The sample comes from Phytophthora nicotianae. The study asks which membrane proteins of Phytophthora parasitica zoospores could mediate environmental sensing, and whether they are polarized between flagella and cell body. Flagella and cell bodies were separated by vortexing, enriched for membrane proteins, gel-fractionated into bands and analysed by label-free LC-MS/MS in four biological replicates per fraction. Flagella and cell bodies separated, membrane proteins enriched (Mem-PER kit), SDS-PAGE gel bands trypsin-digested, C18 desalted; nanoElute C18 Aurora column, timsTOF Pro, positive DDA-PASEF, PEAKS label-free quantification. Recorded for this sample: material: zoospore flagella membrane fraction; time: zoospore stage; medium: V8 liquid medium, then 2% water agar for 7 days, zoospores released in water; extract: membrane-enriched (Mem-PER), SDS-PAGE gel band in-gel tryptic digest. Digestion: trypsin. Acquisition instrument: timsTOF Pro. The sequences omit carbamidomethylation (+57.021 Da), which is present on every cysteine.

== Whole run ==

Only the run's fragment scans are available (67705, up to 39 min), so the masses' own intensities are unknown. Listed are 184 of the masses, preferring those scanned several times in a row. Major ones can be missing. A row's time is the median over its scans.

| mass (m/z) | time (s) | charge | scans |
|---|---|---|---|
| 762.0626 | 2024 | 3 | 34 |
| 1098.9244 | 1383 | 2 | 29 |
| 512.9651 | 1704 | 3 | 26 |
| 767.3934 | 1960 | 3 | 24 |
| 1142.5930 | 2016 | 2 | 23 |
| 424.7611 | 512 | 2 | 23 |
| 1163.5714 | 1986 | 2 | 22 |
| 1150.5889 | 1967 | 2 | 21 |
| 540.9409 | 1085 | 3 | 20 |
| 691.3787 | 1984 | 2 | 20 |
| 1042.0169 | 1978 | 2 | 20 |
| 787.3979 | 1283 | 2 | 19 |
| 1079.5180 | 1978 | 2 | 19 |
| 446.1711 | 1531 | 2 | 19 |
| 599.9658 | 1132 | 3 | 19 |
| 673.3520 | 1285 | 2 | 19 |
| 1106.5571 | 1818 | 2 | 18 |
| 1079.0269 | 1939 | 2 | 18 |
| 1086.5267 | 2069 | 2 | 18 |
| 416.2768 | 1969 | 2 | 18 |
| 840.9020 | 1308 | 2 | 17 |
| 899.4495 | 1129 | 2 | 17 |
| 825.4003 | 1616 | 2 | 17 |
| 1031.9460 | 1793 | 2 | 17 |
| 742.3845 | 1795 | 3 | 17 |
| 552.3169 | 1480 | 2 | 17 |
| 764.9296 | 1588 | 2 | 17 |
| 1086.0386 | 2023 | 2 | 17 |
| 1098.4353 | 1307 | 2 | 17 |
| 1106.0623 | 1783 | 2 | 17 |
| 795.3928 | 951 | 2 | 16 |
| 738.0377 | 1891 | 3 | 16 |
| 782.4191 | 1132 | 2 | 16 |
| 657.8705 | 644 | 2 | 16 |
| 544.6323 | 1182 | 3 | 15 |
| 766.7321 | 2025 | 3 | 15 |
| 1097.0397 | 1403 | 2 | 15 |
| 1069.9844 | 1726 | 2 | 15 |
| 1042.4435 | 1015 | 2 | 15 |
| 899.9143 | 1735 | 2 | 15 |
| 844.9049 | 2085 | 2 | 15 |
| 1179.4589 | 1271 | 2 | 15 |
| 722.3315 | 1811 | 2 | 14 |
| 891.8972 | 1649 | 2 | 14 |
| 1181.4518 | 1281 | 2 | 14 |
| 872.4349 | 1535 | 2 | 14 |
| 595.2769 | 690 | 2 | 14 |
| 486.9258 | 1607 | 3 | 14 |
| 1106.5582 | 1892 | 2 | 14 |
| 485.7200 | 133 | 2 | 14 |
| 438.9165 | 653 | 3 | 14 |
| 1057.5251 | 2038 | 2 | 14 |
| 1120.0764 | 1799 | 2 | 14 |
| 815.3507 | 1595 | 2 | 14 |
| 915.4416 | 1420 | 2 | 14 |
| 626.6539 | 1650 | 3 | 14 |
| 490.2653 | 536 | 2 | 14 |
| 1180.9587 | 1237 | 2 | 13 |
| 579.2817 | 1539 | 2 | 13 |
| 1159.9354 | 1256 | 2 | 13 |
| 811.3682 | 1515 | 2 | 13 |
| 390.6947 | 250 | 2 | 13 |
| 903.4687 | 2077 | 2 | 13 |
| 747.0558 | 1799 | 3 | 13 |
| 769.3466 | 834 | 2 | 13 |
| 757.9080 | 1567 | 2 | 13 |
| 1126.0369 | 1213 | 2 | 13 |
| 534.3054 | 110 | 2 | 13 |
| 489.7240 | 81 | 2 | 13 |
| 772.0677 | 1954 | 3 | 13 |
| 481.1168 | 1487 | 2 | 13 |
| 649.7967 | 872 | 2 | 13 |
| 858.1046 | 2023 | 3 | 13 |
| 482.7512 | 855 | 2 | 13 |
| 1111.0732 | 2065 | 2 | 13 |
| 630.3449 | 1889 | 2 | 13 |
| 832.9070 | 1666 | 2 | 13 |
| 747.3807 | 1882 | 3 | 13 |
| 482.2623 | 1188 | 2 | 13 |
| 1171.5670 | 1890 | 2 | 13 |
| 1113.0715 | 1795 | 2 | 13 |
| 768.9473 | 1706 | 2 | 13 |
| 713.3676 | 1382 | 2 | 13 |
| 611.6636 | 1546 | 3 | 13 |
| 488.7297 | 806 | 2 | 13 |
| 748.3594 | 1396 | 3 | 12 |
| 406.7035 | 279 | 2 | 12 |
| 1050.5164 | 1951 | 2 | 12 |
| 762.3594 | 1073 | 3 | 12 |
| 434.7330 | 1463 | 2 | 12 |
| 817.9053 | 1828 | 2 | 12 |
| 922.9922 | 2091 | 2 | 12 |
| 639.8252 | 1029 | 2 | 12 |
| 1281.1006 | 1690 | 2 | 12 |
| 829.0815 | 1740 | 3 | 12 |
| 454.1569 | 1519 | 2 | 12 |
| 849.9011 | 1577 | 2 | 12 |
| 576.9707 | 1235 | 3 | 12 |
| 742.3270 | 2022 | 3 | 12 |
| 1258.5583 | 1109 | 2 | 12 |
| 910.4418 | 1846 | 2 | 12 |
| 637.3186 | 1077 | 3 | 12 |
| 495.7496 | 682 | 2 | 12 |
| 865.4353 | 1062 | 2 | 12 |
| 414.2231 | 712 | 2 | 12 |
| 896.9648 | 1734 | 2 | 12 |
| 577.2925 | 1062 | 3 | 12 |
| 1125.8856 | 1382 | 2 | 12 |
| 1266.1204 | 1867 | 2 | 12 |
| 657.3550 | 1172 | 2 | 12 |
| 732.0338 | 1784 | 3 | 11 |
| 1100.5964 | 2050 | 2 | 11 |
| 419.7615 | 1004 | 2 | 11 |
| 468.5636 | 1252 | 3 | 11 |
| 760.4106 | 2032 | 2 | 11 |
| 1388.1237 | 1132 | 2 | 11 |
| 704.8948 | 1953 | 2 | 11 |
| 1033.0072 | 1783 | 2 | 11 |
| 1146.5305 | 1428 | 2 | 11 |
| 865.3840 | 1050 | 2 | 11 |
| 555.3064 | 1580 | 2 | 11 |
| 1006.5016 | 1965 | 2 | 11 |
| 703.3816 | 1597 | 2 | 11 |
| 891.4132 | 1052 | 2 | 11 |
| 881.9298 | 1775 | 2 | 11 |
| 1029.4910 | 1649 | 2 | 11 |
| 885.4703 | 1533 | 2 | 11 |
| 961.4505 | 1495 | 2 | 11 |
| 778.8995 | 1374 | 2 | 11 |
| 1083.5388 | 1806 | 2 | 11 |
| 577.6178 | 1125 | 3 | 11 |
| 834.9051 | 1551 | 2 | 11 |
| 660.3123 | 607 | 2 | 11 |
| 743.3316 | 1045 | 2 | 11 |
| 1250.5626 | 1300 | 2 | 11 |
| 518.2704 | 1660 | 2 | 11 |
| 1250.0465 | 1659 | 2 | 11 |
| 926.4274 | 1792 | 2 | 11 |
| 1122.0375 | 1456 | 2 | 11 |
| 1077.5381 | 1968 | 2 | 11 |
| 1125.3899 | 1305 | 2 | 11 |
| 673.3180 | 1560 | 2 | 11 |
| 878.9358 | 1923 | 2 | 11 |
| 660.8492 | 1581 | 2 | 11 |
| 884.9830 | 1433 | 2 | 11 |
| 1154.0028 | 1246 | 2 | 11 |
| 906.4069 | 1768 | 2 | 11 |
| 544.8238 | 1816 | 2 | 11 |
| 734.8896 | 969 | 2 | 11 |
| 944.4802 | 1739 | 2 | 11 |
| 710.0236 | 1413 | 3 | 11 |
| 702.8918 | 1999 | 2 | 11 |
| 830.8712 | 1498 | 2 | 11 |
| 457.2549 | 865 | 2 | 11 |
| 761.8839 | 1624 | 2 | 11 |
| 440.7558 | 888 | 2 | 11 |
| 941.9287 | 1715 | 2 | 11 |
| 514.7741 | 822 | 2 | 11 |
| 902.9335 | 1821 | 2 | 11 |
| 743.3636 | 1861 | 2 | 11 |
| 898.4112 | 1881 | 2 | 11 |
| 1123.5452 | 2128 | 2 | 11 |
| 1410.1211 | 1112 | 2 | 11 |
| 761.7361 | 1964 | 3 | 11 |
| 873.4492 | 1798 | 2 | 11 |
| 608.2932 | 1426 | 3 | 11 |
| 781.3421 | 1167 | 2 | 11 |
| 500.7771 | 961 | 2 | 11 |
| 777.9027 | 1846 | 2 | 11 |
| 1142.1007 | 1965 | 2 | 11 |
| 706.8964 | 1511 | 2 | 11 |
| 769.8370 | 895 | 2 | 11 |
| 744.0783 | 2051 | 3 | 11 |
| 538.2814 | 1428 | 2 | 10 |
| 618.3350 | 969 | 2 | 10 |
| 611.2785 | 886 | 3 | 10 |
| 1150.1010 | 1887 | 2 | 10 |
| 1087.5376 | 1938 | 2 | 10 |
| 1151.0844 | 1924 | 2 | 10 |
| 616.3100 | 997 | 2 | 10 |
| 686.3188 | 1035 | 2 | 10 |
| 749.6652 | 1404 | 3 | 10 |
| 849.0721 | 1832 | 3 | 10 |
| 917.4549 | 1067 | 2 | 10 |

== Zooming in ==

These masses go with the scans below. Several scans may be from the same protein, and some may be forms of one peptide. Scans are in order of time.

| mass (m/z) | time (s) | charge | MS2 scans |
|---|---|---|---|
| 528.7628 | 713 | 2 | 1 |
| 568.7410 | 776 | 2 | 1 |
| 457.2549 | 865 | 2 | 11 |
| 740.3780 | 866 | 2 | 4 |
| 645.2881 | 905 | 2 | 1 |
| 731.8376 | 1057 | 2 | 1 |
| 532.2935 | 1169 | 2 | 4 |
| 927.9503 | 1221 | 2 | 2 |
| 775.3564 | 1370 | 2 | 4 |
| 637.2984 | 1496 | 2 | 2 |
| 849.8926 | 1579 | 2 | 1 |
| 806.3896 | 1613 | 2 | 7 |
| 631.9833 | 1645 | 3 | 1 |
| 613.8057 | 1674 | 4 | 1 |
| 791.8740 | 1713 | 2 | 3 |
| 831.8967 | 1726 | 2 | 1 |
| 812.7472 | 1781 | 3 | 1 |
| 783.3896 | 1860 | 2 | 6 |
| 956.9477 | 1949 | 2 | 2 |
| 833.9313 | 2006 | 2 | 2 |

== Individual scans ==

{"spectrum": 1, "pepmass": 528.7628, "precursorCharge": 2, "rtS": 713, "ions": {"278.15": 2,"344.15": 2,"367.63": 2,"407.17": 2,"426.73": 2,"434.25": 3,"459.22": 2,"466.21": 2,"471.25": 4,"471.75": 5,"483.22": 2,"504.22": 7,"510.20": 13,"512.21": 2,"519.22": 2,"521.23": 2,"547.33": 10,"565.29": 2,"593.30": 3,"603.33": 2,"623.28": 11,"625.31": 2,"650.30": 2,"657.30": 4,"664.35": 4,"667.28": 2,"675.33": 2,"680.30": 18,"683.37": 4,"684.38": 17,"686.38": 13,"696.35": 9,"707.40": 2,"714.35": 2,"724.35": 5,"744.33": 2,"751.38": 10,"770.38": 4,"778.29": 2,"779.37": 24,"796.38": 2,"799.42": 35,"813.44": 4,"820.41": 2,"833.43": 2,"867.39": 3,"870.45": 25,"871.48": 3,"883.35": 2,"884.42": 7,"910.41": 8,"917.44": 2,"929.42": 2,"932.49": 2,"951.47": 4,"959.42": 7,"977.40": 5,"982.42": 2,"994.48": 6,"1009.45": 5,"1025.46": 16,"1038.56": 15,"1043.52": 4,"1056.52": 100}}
Peaks accounted for:
278.15,y2 +MK
434.25,y4 +GV
547.33,y5 +I
684.38,y6 +H
799.42,y7 +D
870.45,y8 +A
471.25,y9^2 +A
623.28,b6
680.30,b7 +G
779.37,b8 +V
910.41,b9 +M
426.73,y8-H2O^2
751.38,a8
1056.52,precursor
Sequence: DAADHIGVMK
Match confidence: confident
From: Dienelactone hydrolase domain-containing protein (L915_06390, W2LHN9)

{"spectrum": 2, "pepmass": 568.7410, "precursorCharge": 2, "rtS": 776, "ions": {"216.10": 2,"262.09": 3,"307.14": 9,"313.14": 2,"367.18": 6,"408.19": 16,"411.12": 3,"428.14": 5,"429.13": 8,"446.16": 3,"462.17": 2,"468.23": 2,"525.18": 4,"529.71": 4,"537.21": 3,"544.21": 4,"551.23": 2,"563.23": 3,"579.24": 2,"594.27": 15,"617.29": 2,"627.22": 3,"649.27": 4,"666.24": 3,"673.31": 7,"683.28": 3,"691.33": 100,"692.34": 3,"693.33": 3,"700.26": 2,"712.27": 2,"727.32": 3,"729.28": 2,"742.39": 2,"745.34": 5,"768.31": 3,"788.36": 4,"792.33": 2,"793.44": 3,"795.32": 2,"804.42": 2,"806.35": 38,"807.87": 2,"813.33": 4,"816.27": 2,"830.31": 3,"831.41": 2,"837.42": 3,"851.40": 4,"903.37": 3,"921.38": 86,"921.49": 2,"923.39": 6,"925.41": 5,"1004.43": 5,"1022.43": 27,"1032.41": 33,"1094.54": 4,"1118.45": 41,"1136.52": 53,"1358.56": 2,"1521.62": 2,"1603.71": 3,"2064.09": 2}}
Peaks accounted for:
307.14,y2 +CK
408.19,y3 +T
594.27,y4 +W
691.33,y5 +P
806.35,y6 +D
921.38,y7 +D
1022.43,y8 +T
446.16,b4
729.28,b6 +PW
673.31,y5-H2O
903.37,y7-H2O
1004.43,y8-H2O
428.14,b4-H2O
429.13,b4-NH3
712.27,b6-NH3
262.09,int(TC)
Sequence: NTDDPWTCK
Match confidence: confident
From: Uncharacterized protein (AM587_10017768, A0A0W8BZQ0)

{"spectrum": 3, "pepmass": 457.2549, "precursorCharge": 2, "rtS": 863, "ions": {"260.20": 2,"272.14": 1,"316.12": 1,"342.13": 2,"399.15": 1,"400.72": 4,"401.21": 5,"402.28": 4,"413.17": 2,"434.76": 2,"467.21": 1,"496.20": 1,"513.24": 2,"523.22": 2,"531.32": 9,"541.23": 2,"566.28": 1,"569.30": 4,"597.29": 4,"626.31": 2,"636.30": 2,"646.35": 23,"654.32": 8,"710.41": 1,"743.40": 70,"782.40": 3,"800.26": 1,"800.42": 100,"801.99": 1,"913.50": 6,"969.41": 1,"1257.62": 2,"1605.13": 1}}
Peaks accounted for:
260.20,y2 +LK
402.28,y4 +AA
531.32,y5 +E
646.35,y6 +D
743.40,y7 +P
800.42,y8 +G
400.72,y8^2
654.32,b7
636.30,b7-H2O
913.50,precursor
316.12,int(DEA)
342.13,int(PDE)
399.15,int(GPDE)
413.17,int(PDEA)
597.29,int(PDEAAL)
Sequence: IGPDEAALK
Match confidence: confident
From: Uncharacterized protein (AM587_10017768, A0A0W8BZQ0)

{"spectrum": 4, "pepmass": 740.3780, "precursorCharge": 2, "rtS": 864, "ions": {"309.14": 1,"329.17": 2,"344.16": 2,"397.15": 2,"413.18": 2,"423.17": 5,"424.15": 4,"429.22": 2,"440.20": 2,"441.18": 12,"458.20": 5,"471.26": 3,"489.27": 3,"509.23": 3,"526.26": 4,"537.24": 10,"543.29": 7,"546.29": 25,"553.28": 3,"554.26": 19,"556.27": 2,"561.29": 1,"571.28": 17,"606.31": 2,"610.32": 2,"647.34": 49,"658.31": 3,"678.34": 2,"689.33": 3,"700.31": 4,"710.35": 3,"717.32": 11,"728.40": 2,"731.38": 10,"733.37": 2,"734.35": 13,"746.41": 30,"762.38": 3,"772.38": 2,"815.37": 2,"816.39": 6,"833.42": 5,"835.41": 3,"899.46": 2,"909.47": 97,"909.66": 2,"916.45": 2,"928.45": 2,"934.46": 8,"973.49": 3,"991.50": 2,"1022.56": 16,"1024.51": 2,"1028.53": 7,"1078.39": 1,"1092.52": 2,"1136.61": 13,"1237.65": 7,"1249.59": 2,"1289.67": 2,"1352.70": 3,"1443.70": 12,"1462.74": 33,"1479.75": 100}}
Peaks accounted for:
489.27,y5
546.29,y6 +G
647.34,y7 +T
746.41,y8 +V
909.47,y9 +Y
1022.56,y10 +I
1136.61,y11 +N
1237.65,y12 +T
344.16,b4
458.20,b5 +N
571.28,b6 +I
734.35,b7 +Y
833.42,b8 +V
934.46,b9 +T
991.50,b10 +G
471.26,y5-H2O
728.40,y8-H2O
610.32,y12-H2O^2
441.18,b5-NH3
553.28,b6-H2O
554.26,b6-NH3
717.32,b7-NH3
816.39,b8-NH3
916.45,b9-H2O
973.49,b10-H2O
543.29,a6
731.38,precursor-H2O^2
1479.75,precursor
Sequence: AGNTNIYVTGPASSK
Match confidence: confident
From: Dienelactone hydrolase domain-containing protein (L915_06390, W2LHN9)

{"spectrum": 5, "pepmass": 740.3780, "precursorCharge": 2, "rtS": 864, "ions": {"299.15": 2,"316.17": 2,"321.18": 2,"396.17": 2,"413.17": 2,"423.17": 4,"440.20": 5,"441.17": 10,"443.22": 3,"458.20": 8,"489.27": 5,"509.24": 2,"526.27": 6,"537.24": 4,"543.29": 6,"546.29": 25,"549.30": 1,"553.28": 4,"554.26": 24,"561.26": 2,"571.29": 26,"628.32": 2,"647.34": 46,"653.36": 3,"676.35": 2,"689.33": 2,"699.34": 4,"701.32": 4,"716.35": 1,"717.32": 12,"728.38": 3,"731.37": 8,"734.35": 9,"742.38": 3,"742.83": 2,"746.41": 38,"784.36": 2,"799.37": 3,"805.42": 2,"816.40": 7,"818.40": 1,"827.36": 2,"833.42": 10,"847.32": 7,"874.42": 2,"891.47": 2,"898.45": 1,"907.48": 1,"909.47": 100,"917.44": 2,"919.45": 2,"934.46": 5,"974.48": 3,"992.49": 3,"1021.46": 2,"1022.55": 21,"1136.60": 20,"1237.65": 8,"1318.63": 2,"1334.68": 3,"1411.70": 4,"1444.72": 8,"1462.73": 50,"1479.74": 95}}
Same precursor as scan 4 and at about the same time. Recurring here: that scan's y5, y6, y7, y8, y9, y10, y11 and y12.
Peaks accounted for:
321.18,y3 +SSK
489.27,y5 +PA
546.29,y6 +G
647.34,y7 +T
746.41,y8 +V
909.47,y9 +Y
1022.55,y10 +I
1136.60,y11 +N
1237.65,y12 +T
676.35,y13^2 +N
458.20,b5
571.29,b6 +I
734.35,b7 +Y
833.42,b8 +V
934.46,b9 +T
891.47,y9-H2O
441.17,b5-NH3
553.28,b6-H2O
554.26,b6-NH3
716.35,b7-H2O
717.32,b7-NH3
816.40,b8-NH3
917.44,b9-NH3
543.29,a6
805.42,a8
731.37,precursor-H2O^2
1479.74,precursor
Sequence: AGNTNIYVTGPASSK
Match confidence: confident
From: Dienelactone hydrolase domain-containing protein (L915_06390, W2LHN9)

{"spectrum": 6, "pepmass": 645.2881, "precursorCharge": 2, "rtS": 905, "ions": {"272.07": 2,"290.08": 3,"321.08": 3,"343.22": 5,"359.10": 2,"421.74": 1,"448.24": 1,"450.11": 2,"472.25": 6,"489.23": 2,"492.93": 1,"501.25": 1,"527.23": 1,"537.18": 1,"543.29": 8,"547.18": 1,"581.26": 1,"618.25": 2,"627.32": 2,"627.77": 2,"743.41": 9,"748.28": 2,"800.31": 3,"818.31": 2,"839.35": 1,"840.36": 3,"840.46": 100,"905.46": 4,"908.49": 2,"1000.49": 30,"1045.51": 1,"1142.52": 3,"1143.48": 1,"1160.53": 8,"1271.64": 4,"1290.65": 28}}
Peaks accounted for:
472.25,y4
543.29,y5 +A
743.41,y7 +VT
840.46,y8 +P
1000.49,y9 +C
1160.53,y10 +C
290.08,b2 +[Acetyl]-SC
450.11,b3 +C
1142.52,y10-H2O
272.07,b2-H2O
800.31,b7-H2O
Sequence: [Acetyl]-SCCPVTAEPAR
Match confidence: confident
From: Dienelactone hydrolase domain-containing protein (L915_06390, W2LHN9)

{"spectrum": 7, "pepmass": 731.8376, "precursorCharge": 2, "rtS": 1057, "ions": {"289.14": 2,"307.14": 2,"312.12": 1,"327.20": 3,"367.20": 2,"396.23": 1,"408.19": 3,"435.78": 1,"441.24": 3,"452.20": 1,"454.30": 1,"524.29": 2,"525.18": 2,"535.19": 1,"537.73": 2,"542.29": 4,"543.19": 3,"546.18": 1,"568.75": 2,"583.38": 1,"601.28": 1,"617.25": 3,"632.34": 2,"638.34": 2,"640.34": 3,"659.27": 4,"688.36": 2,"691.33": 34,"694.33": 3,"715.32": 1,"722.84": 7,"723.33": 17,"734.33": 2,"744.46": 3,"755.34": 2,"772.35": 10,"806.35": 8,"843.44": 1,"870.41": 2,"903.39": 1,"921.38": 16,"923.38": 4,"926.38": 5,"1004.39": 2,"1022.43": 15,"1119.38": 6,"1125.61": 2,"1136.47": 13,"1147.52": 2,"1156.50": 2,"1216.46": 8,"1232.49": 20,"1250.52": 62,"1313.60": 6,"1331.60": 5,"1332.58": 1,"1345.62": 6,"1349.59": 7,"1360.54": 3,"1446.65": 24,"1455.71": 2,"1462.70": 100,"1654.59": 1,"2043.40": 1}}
Compared with scan 2, the neutral mass is about 326.19 Da heavier. The peaks in common include scan 2's y2, y3, y5, y6, y7 and y8. Shifted by that mass: that scan's b4 to 772.35 (b7 here).
Peaks accounted for:
307.14,y2 +CK
408.19,y3 +T
691.33,y5 +PW
806.35,y6 +D
921.38,y7 +D
1022.43,y8 +T
1136.47,y9 +N
568.75,y9^2
1250.52,y10 +N
1349.59,y11 +V
327.20,b3 +IVN
441.24,b4 +N
542.29,b5 +T
772.35,b7 +DD
1232.49,y10-H2O
617.25,y10-NH3^2
1332.58,y11-NH3
524.29,b5-H2O
723.33,precursor-NH3^2
Sequence: IVNNTDDPWTCK
Match confidence: confident
From: Uncharacterized protein (AM587_10017768, A0A0W8BZQ0)

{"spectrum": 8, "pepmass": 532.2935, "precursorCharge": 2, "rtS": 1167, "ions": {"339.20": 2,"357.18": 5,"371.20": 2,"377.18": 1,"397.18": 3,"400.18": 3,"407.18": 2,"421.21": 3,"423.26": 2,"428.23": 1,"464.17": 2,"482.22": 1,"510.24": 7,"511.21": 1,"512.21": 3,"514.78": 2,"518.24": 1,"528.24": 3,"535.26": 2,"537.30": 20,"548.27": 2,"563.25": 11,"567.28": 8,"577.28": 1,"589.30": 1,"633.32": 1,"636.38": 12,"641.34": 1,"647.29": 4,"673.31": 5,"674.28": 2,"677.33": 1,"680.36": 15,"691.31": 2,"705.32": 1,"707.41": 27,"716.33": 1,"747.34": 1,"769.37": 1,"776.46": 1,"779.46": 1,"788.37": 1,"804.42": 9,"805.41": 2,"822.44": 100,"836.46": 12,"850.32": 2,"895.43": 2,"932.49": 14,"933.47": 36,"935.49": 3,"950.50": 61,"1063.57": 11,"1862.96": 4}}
Peaks accounted for:
423.26,y3 +YLK
537.30,y4 +N
636.38,y5 +V
707.41,y6 +A
822.44,y7 +D
950.50,y8 +Q
357.18,b3 +IQD
804.42,y7-H2O
805.41,y7-NH3
932.49,y8-H2O
933.47,y8-NH3
400.18,int(DAVN)
Sequence: IQDAVNYLK
Match confidence: confident
From: Dienelactone hydrolase domain-containing protein (L915_06390, W2LHN9)

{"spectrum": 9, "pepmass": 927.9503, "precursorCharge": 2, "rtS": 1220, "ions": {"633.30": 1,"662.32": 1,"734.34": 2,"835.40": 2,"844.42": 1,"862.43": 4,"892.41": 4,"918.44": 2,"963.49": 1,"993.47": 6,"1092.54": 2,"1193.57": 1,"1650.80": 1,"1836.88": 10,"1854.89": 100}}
Peaks accounted for:
633.30,y5
734.34,y6 +T
835.40,y7 +T
892.41,y8 +G
993.47,y9 +T
1092.54,y10 +V
1193.57,y11 +T
1650.80,y15
662.32,b6
862.43,b8 +TV
963.49,b9 +T
844.42,b8-H2O
1854.89,precursor
Sequence: FGLESQTVTGTTDQQSR
Match confidence: confident
From: a variant or close relative of Uncharacterized protein (AM587_10017768, A0A0W8BZQ0)

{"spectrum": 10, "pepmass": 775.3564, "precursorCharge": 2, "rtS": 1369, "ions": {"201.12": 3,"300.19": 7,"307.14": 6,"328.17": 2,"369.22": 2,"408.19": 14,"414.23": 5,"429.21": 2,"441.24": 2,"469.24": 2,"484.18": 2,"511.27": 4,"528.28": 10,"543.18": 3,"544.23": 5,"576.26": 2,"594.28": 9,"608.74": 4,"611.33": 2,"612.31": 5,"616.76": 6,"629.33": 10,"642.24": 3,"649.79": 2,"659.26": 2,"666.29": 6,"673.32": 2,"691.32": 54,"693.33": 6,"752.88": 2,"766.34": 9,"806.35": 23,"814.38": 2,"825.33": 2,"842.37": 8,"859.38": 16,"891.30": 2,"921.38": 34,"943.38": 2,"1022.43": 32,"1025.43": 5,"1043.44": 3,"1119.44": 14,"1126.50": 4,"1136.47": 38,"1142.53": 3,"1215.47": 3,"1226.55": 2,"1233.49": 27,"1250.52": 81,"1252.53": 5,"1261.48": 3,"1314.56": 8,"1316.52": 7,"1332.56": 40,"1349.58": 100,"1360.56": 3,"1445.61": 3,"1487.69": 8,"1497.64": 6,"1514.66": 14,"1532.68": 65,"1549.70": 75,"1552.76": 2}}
Against scan 7, this peptide measures about 87.04 Da heavier. Recurring here: scan 7's y3, y5, y6, y7, y8, y9, y10 and y11. Shifted by that mass: scan 7's b3 to 414.23 (b4 here), b4 to 528.28 (b5 here), b5 to 629.33 (b6 here), b7 to 859.38 (b8 here).
Peaks accounted for:
307.14,y2 +CK
408.19,y3 +T
594.28,y4 +W
691.32,y5 +P
806.35,y6 +D
921.38,y7 +D
1022.43,y8 +T
1136.47,y9 +N
1250.52,y10 +N
1349.58,y11 +V
201.12,b2 +SI
300.19,b3 +V
414.23,b4 +N
528.28,b5 +N
629.33,b6 +T
859.38,b8 +DD
1142.53,b10 +PW
576.26,y4-H2O
673.32,y5-H2O
1119.44,y9-NH3
1233.49,y10-NH3
616.76,y10-H2O^2
1332.56,y11-NH3
666.29,y11-H2O^2
612.31,b6-NH3
842.37,b8-NH3
1226.55,b11-NH3
766.34,precursor-H2O^2
1549.70,precursor
Sequence: SIVNNTDDPWTCK
Match confidence: confident
From: Uncharacterized protein (AM587_10017768, A0A0W8BZQ0)

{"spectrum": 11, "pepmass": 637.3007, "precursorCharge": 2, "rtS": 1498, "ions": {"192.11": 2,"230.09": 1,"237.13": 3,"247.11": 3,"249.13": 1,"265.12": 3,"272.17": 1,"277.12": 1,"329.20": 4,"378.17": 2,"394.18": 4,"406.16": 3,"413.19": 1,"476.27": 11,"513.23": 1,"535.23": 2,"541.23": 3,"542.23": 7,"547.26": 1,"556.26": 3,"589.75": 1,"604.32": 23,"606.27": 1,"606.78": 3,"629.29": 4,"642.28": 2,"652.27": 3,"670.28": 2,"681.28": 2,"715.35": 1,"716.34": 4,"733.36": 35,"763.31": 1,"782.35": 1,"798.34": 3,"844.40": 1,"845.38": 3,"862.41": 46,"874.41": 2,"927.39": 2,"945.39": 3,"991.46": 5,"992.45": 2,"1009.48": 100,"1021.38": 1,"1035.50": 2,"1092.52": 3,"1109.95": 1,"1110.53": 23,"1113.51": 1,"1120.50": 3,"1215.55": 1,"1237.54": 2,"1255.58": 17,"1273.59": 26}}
Peaks accounted for:
272.17,y2 +PR
329.20,y3 +G
476.27,y4 +F
604.32,y5 +Q
733.36,y6 +E
862.41,y7 +E
1009.48,y8 +F
1110.53,y9 +T
265.12,b2 +YT
541.23,b4 +FE
670.28,b5 +E
798.34,b6 +Q
945.39,b7 +F
715.35,y6-H2O
716.34,y6-NH3
844.40,y7-H2O
845.38,y7-NH3
991.46,y8-H2O
992.45,y8-NH3
1092.52,y9-H2O
547.26,y9-NH3^2
247.11,b2-H2O
394.18,b3-H2O
652.27,b5-H2O
927.39,b7-H2O
237.13,a2
513.23,a4
642.28,a5
1273.59,precursor
378.17,int(TFE)
Sequence: YTFEEQFGPR
Match confidence: confident
From: Dienelactone hydrolase domain-containing protein (L915_06390, W2LHN9)

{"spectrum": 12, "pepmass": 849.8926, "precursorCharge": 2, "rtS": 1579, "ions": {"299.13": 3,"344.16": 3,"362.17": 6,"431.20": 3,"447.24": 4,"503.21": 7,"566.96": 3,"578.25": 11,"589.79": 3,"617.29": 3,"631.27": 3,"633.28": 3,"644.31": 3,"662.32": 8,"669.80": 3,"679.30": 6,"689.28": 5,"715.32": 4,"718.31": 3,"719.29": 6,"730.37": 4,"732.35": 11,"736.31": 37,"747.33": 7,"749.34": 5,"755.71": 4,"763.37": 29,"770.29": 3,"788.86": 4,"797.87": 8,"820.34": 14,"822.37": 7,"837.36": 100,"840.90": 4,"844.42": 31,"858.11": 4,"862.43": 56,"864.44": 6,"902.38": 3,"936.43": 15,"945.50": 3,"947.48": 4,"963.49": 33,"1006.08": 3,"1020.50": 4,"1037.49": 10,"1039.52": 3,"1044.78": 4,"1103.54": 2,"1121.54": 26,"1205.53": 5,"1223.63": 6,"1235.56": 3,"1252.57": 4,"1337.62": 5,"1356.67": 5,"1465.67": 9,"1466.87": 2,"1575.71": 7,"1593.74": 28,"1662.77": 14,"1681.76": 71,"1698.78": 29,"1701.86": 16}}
Against scan 9, this peptide measures about 156.12 Da lighter. The peaks in common include that scan's b6, b8 and b9. Shifted by that mass: scan 9's y8 to 736.31 (y7 here), y9 to 837.36 (y8 here), y10 to 936.43 (y9 here).
Peaks accounted for:
362.17,y3 +QQS
578.25,y5 +TD
679.30,y6 +T
736.31,y7 +G
837.36,y8 +T
936.43,y9 +V
1037.49,y10 +T
1252.57,y12 +SQ
662.32,b6
763.37,b7 +T
862.43,b8 +V
963.49,b9 +T
1020.50,b10 +G
1121.54,b11 +T
1337.62,b13 +TD
1465.67,b14 +Q
1593.74,b15 +Q
344.16,y3-H2O
718.31,y7-H2O
719.29,y7-NH3
820.34,y8-NH3
644.31,b6-H2O
844.42,b8-H2O
1103.54,b11-H2O
1575.71,b15-H2O
840.90,precursor-H2O^2
1698.78,precursor
Sequence: FGLESQTVTGTTDQQS
Match confidence: confident
From: a variant or close relative of Uncharacterized protein (AM587_10017768, A0A0W8BZQ0)

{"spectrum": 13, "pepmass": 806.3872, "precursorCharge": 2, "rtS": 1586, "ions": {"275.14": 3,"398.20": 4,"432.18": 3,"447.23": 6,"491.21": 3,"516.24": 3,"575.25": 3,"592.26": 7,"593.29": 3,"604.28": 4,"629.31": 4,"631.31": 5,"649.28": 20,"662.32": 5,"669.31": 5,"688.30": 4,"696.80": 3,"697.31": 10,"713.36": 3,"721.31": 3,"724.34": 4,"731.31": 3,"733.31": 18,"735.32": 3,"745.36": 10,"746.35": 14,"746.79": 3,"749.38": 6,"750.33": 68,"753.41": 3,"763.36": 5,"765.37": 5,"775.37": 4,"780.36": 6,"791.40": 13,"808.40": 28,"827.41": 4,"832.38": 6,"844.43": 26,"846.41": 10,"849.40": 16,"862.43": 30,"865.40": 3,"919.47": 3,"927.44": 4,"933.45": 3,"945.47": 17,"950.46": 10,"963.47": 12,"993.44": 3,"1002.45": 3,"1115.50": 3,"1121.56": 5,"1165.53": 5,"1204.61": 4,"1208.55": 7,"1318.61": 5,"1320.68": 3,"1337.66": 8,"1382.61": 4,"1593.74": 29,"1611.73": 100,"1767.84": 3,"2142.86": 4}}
Relative to scan 12, this peptide measures about 87.01 Da lighter. Recurring here: that scan's b6, b7, b8, b9 and b11. Shifted by that mass: scan 12's y9 to 849.40 (y8 here).
Peaks accounted for:
491.21,y4
592.26,y5 +T
649.28,y6 +G
750.33,y7 +T
849.40,y8 +V
950.46,y9 +T
1165.53,y11 +SQ
662.32,b6
763.36,b7 +T
862.43,b8 +V
963.47,b9 +T
1121.56,b11 +GT
733.31,y7-NH3
832.38,y8-NH3
516.24,b5-H2O
745.36,b7-H2O
844.43,b8-H2O
945.47,b9-H2O
1204.61,b12-H2O
Sequence: FGLESQTVTGTTDQQ
Match confidence: confident
From: a variant or close relative of Uncharacterized protein (AM587_10017768, A0A0W8BZQ0)

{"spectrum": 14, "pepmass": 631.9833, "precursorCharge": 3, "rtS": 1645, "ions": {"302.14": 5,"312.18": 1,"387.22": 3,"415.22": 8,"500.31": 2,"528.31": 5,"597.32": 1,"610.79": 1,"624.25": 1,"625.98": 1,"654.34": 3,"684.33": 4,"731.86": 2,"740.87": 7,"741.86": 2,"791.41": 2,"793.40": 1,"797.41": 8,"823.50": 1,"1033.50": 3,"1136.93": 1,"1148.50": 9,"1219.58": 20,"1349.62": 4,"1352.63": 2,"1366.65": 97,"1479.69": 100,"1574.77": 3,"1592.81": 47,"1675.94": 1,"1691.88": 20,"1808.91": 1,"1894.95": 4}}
Peaks accounted for:
312.18,y2 +HR
597.32,y4 +WV
654.34,y5 +G
791.41,y6 +H
1033.50,y8 +QN
1219.58,y10 +AD
1366.65,y11 +F
1592.81,y13 +LL
1691.88,y14 +V
302.14,b3 +SDV
415.22,b4 +L
528.31,b5 +L
1349.62,y11-NH3
731.86,y12-NH3^2
1574.77,y13-H2O
387.22,a4
500.31,a5
625.98,precursor-H2O^3
Sequence: SDVLLFADQNHGWVHR
Match confidence: confident
From: Dienelactone hydrolase domain-containing protein (L915_06390, W2LHN9)

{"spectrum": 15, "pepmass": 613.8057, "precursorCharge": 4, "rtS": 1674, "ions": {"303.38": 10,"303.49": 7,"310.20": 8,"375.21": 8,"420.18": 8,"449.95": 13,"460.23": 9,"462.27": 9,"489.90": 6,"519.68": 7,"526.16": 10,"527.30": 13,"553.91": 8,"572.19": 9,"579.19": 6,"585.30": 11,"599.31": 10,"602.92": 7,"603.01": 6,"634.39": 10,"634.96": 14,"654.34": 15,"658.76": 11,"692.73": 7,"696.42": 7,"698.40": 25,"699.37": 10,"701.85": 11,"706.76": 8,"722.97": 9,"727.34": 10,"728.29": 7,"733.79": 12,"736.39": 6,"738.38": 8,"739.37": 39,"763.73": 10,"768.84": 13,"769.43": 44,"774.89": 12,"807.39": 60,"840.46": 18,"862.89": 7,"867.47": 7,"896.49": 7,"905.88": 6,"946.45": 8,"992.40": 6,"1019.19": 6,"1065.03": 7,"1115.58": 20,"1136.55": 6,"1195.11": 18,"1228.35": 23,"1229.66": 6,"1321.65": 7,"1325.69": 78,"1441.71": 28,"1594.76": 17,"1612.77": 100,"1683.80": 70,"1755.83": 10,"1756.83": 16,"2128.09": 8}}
Peaks accounted for:
527.30,y5
739.37,y7 +PD
867.47,y8 +K
1325.69,y12
1612.77,y15 +GDD
1683.80,y16 +A
698.40,b6
769.43,b7 +A
840.46,b8 +A
654.34,y12-H2O^2
1594.76,y15-H2O
634.39,b6-CH4SO
Sequence: VPQLLM[Oxidation]AAGDDPDFVKPDGSVHK
Match confidence: fairly confident
From: Dienelactone hydrolase domain-containing protein (L915_06390, W2LHN9)

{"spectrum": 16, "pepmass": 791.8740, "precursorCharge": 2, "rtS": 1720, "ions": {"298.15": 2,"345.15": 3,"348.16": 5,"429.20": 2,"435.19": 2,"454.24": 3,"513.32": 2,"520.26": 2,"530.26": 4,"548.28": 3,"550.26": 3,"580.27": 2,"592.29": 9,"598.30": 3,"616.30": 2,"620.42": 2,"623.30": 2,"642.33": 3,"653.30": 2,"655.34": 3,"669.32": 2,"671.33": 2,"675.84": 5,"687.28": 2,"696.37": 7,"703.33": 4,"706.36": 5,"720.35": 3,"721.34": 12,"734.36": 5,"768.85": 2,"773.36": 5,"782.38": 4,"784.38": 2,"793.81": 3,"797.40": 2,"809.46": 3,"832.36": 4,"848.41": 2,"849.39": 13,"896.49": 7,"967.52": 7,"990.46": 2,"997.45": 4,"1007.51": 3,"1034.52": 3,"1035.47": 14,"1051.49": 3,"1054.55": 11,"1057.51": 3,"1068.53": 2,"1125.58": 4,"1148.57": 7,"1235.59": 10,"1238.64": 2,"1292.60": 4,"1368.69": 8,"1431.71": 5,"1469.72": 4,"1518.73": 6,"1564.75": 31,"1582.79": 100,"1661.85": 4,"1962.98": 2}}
Peaks accounted for:
592.29,y5
721.34,y6 +Q[Deamidated]
849.39,y7 +Q
1035.47,y8 +W
1148.57,y9 +L
1235.59,y10 +S
348.16,b3 +M[Oxidation]SL
435.19,b4 +S
548.28,b5 +L
734.36,b6 +W
703.33,y6-H2O
832.36,y7-NH3
530.26,b5-H2O
706.36,a6
Sequence: M[Oxidation]SLSLWQQ[Deamidated]GTCVR
Match confidence: fairly confident
Also possible: M[Oxidation]SLSLWQ[Deamidated]QGTCVR, doubtful
Same sequence; the site is what is uncertain.
From: Uncharacterized protein (AM587_10017768, A0A0W8BZQ0)

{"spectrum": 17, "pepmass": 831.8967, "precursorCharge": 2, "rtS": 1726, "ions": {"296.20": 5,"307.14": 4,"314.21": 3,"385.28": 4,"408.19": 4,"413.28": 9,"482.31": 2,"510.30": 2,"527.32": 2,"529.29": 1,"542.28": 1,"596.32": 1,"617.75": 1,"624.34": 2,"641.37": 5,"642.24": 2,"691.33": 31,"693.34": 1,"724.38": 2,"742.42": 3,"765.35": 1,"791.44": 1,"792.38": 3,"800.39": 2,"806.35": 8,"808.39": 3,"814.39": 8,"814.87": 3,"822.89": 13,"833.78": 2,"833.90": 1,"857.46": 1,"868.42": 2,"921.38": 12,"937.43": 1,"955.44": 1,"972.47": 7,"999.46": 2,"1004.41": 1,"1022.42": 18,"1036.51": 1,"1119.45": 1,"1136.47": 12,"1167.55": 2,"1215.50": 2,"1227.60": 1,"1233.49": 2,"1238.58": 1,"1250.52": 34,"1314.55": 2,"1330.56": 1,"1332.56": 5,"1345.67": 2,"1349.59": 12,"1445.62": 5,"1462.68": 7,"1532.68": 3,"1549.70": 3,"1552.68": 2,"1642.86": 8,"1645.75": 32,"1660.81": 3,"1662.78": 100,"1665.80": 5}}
Compared with scan 10, this peptide measures about 113.08 Da heavier. Recurring here: that scan's y3, y5, y6, y7, y8, y9, y10 and y11. Shifted by that mass: that scan's b2 to 314.21 (b3 here), b3 to 413.28 (b4 here), b4 to 527.32 (b5 here), b5 to 641.37 (b6 here), b6 to 742.42 (b7 here).
Peaks accounted for:
307.14,y2 +CK
408.19,y3 +T
691.33,y5 +PW
806.35,y6 +D
921.38,y7 +D
1022.42,y8 +T
1136.47,y9 +N
1250.52,y10 +N
1349.59,y11 +V
1462.68,y12 +I
1549.70,y13 +S
314.21,b3 +LSI
413.28,b4 +V
527.32,b5 +N
641.37,b6 +N
742.42,b7 +T
972.47,b9 +DD
1004.41,y8-H2O
1119.45,y9-NH3
1233.49,y10-NH3
1332.56,y11-NH3
1445.62,y12-NH3
1532.68,y13-NH3
510.30,b5-NH3
624.34,b6-NH3
955.44,b9-NH3
1238.58,b11-NH3
385.28,a4
822.89,precursor-H2O^2
1662.78,precursor
Sequence: LSIVNNTDDPWTCK
Match confidence: confident
From: Uncharacterized protein (AM587_10017768, A0A0W8BZQ0)

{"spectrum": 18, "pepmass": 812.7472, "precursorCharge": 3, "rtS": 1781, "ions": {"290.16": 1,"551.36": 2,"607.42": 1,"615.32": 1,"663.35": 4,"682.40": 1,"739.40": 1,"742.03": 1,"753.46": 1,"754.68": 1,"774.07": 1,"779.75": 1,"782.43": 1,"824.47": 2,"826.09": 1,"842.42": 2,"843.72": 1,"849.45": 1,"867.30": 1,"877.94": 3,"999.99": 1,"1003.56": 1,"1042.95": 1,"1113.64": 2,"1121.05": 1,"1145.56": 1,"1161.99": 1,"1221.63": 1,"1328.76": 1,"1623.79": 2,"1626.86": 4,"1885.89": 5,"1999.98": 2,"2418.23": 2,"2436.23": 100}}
Peaks accounted for:
663.35,y12^2
842.42,y16^2
877.94,y17^2 +A
1885.89,y18 +M
999.99,y19^2 +L
551.36,b5
682.40,b6 +M
824.47,b8 +AA
849.45,b16^2
1145.56,b22^2
2436.23,precursor
Sequence: VPQLLMAAGDDPDFVKPDGSVHK
Match confidence: fairly confident
From: Dienelactone hydrolase domain-containing protein (L915_06390, W2LHN9)

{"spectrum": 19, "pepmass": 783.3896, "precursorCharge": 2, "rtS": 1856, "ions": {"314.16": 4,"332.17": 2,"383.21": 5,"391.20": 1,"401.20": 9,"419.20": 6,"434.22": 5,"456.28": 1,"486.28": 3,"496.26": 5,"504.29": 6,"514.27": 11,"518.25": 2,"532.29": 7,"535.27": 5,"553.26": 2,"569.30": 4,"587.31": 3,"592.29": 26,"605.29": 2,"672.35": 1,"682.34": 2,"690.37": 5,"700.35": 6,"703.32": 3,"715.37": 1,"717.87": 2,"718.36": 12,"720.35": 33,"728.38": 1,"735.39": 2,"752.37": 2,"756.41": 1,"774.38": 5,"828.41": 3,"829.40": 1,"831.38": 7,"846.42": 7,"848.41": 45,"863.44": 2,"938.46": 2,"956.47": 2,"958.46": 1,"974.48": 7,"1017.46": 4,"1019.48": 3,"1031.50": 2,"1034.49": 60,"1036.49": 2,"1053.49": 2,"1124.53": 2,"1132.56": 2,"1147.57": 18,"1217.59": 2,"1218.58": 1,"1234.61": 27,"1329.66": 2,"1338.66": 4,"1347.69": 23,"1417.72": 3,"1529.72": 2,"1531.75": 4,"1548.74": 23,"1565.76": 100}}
Peaks accounted for:
434.22,y3 +CVR
535.27,y4 +T
592.29,y5 +G
720.35,y6 +Q
848.41,y7 +Q
1034.49,y8 +W
1147.57,y9 +L
1234.61,y10 +S
1347.69,y11 +L
717.87,y12^2 +S
332.17,b3 +MSL
419.20,b4 +S
532.29,b5 +L
718.36,b6 +W
846.42,b7 +Q
974.48,b8 +Q
1031.50,b9 +G
1132.56,b10 +T
703.32,y6-NH3
831.38,y7-NH3
1017.46,y8-NH3
1217.59,y10-NH3
314.16,b3-H2O
514.27,b5-H2O
700.35,b6-H2O
828.41,b7-H2O
829.40,b7-NH3
956.47,b8-H2O
391.20,a4
504.29,a5
690.37,a6
774.38,precursor-H2O^2
1565.76,precursor
Sequence: MSLSLWQQGTCVR
Match confidence: confident
From: Uncharacterized protein (AM587_10017768, A0A0W8BZQ0)

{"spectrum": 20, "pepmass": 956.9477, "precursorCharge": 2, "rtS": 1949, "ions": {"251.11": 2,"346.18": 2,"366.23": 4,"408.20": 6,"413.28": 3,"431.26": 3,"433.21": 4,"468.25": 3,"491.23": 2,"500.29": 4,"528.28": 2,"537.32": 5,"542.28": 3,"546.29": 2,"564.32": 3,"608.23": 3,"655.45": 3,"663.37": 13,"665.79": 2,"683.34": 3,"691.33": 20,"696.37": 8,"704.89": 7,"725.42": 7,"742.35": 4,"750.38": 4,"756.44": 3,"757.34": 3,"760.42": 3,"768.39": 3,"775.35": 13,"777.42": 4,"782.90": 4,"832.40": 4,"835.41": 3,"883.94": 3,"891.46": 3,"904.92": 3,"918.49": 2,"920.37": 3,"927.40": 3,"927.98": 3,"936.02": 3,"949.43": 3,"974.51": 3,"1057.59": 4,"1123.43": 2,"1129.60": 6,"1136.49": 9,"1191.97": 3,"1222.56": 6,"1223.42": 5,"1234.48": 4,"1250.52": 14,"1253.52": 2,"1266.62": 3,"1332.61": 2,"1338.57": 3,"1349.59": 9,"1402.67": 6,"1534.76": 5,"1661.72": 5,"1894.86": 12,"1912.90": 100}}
Compared with scan 17, this peptide measures about 250.10 Da heavier. The peaks in common include that scan's y3, y5, y9, y10 and y11. Shifted by that mass: that scan's b4 to 663.37 (b6 here), b5 to 777.42 (b7 here), b6 to 891.46 (b8 here), b9 to 1222.56 (b11 here).
Peaks accounted for:
408.20,y3 +TCK
691.33,y5 +PW
1136.49,y9
1250.52,y10 +N
1349.59,y11 +V
775.35,y13^2 +SI
251.11,b2 +SY
663.37,b6
777.42,b7 +N
891.46,b8 +N
1222.56,b11 +TDD
904.92,y15-NH3^2
346.18,b3-H2O
433.21,b4-H2O
546.29,b5-H2O
974.51,b9-H2O
1912.90,precursor
413.28,int(LSIV)
Sequence: SYLSIVNNTDDPWTCK
Match confidence: confident
From: Uncharacterized protein (AM587_10017768, A0A0W8BZQ0)

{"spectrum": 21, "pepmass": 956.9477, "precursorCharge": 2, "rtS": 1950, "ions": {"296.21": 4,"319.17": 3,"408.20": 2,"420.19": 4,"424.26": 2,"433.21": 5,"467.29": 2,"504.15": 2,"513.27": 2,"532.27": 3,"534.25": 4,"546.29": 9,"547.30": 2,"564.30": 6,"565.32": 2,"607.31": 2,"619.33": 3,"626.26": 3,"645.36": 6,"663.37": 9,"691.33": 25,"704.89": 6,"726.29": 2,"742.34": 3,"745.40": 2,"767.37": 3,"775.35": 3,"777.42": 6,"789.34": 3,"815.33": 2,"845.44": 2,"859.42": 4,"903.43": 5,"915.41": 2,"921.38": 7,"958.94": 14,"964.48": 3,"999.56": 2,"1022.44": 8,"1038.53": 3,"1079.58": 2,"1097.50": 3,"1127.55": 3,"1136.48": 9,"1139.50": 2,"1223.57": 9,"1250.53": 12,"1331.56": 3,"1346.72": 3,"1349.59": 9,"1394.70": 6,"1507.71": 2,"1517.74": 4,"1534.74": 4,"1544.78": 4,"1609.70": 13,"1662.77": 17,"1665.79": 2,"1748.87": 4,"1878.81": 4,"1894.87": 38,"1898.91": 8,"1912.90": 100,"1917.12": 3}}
Same precursor as scan 20 and at about the same time. Shared peaks include that scan's b6, b7, y3, y5, y9, y10, y11 and y13^2.
Peaks accounted for:
408.20,y3 +TCK
691.33,y5 +PW
921.38,y7 +DD
1022.44,y8 +T
1136.48,y9 +N
1250.53,y10 +N
1349.59,y11 +V
775.35,y13^2 +SI
1662.77,y14 +L
564.30,b5
663.37,b6 +V
777.42,b7 +N
789.34,y6-NH3
1331.56,y11-H2O
433.21,b4-H2O
546.29,b5-H2O
645.36,b6-H2O
Sequence: SYLSIVNNTDDPWTCK
Match confidence: confident
From: Uncharacterized protein (AM587_10017768, A0A0W8BZQ0)

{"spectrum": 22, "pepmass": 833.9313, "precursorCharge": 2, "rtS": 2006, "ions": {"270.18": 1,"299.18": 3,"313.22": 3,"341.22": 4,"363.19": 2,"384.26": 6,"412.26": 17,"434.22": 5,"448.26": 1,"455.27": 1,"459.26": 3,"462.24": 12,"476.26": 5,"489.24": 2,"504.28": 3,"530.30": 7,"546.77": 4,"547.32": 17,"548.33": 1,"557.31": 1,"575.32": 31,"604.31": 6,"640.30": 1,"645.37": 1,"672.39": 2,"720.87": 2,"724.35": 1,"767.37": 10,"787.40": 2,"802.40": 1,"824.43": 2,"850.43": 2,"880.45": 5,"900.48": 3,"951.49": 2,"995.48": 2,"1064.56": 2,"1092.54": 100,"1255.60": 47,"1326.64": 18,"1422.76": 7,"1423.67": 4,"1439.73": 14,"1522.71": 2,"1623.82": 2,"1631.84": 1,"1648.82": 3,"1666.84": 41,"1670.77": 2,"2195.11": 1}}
Peaks accounted for:
604.31,y6
767.37,y7 +Y
880.45,y8 +I
995.48,y9 +D
1092.54,y10 +P
546.77,y10^2
1255.60,y11 +Y
1326.64,y12 +A
1439.73,y13 +I
341.22,b4
412.26,b5 +A
575.32,b6 +Y
787.40,b8 +PD
900.48,b9 +I
489.24,y9-H2O^2
557.31,b6-H2O
313.22,a4
384.26,a5
1666.84,precursor
270.18,int(GVI)
Sequence: AGVIAYPDIYGLDSGR
Match confidence: confident
From: Dienelactone hydrolase domain-containing protein (L915_06390, W2LHN9)

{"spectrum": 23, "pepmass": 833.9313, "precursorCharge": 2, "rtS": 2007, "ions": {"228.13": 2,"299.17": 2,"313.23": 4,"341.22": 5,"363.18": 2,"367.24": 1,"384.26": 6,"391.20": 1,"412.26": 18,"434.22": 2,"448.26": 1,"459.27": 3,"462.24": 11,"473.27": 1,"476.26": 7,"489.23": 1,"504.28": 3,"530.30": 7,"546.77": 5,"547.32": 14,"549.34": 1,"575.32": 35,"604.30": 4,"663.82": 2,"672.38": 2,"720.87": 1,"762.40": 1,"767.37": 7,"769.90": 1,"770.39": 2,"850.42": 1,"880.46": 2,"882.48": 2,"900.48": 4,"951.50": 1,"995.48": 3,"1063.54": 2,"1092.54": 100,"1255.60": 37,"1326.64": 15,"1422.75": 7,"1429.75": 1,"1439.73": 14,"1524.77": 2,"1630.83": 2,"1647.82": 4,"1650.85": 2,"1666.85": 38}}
Same precursor as scan 22 and at about the same time. Recurring here: scan 22's y7, y8, y9, y10, y10^2, y11, y12 and y13.
Peaks accounted for:
604.30,y6
767.37,y7 +Y
880.46,y8 +I
995.48,y9 +D
1092.54,y10 +P
546.77,y10^2
1255.60,y11 +Y
1326.64,y12 +A
663.82,y12^2
1439.73,y13 +I
769.90,y14^2 +V
228.13,b3 +AGV
341.22,b4 +I
412.26,b5 +A
575.32,b6 +Y
672.38,b7 +P
900.48,b9 +DI
1063.54,b10 +Y
489.23,y9-H2O^2
882.48,b9-H2O
313.23,a4
384.26,a5
1666.85,precursor
Sequence: AGVIAYPDIYGLDSGR
Match confidence: confident
From: Dienelactone hydrolase domain-containing protein (L915_06390, W2LHN9)

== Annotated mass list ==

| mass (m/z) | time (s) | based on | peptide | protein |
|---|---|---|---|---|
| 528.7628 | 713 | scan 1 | DAADHIGVMK | Dienelactone hydrolase domain-containing protein (W2LHN9) |
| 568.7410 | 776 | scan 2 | NTDDPWTCK | Uncharacterized protein (A0A0W8BZQ0) |
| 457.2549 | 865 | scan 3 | IGPDEAALK | Uncharacterized protein (A0A0W8BZQ0) |
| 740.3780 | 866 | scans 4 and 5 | AGNTNIYVTGPASSK | Dienelactone hydrolase domain-containing protein (W2LHN9) |
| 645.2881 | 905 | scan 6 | [Acetyl]-SCCPVTAEPAR | Dienelactone hydrolase domain-containing protein (W2LHN9) |
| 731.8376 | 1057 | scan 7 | IVNNTDDPWTCK | Uncharacterized protein (A0A0W8BZQ0) |
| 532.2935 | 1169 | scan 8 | IQDAVNYLK | Dienelactone hydrolase domain-containing protein (W2LHN9) |
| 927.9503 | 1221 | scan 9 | FGLESQTVTGTTDQQSR | a variant or close relative of Uncharacterized protein (A0A0W8BZQ0) |
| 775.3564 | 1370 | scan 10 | SIVNNTDDPWTCK | Uncharacterized protein (A0A0W8BZQ0) |
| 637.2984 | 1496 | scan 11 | YTFEEQFGPR | Dienelactone hydrolase domain-containing protein (W2LHN9) |
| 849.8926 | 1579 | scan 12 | FGLESQTVTGTTDQQS | a variant or close relative of Uncharacterized protein (A0A0W8BZQ0) |
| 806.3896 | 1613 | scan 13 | FGLESQTVTGTTDQQ | a variant or close relative of Uncharacterized protein (A0A0W8BZQ0) |
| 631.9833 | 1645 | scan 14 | SDVLLFADQNHGWVHR | Dienelactone hydrolase domain-containing protein (W2LHN9) |
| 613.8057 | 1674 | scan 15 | VPQLLM[Oxidation]AAGDDPDFVKPDGSVHK | Dienelactone hydrolase domain-containing protein (W2LHN9) |
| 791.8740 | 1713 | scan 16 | M[Oxidation]SLSLWQQ[Deamidated]GTCVR (site uncertain) | Uncharacterized protein (A0A0W8BZQ0) |
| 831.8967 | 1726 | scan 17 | LSIVNNTDDPWTCK | Uncharacterized protein (A0A0W8BZQ0) |
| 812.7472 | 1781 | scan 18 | VPQLLMAAGDDPDFVKPDGSVHK | Dienelactone hydrolase domain-containing protein (W2LHN9) |
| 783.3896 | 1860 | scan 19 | MSLSLWQQGTCVR | Uncharacterized protein (A0A0W8BZQ0) |
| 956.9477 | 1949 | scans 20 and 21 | SYLSIVNNTDDPWTCK | Uncharacterized protein (A0A0W8BZQ0) |
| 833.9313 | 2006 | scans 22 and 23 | AGVIAYPDIYGLDSGR | Dienelactone hydrolase domain-containing protein (W2LHN9) |

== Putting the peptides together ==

- Scans 1, 4, 5, 6, 8, 11, 14, 15, 18, 22 and 23: 8 peptides of Dienelactone hydrolase domain-containing protein (L915_06390, W2LHN9). These scans cover residues 2-22, 24-54, 93-111, 173-195 and 207-222 of its 251 residues.
- Scans 2, 3, 7, 9, 10, 12, 13, 16, 17, 19, 20 and 21: 10 peptides of Uncharacterized protein (AM587_10017768, A0A0W8BZQ0) or of its close relatives.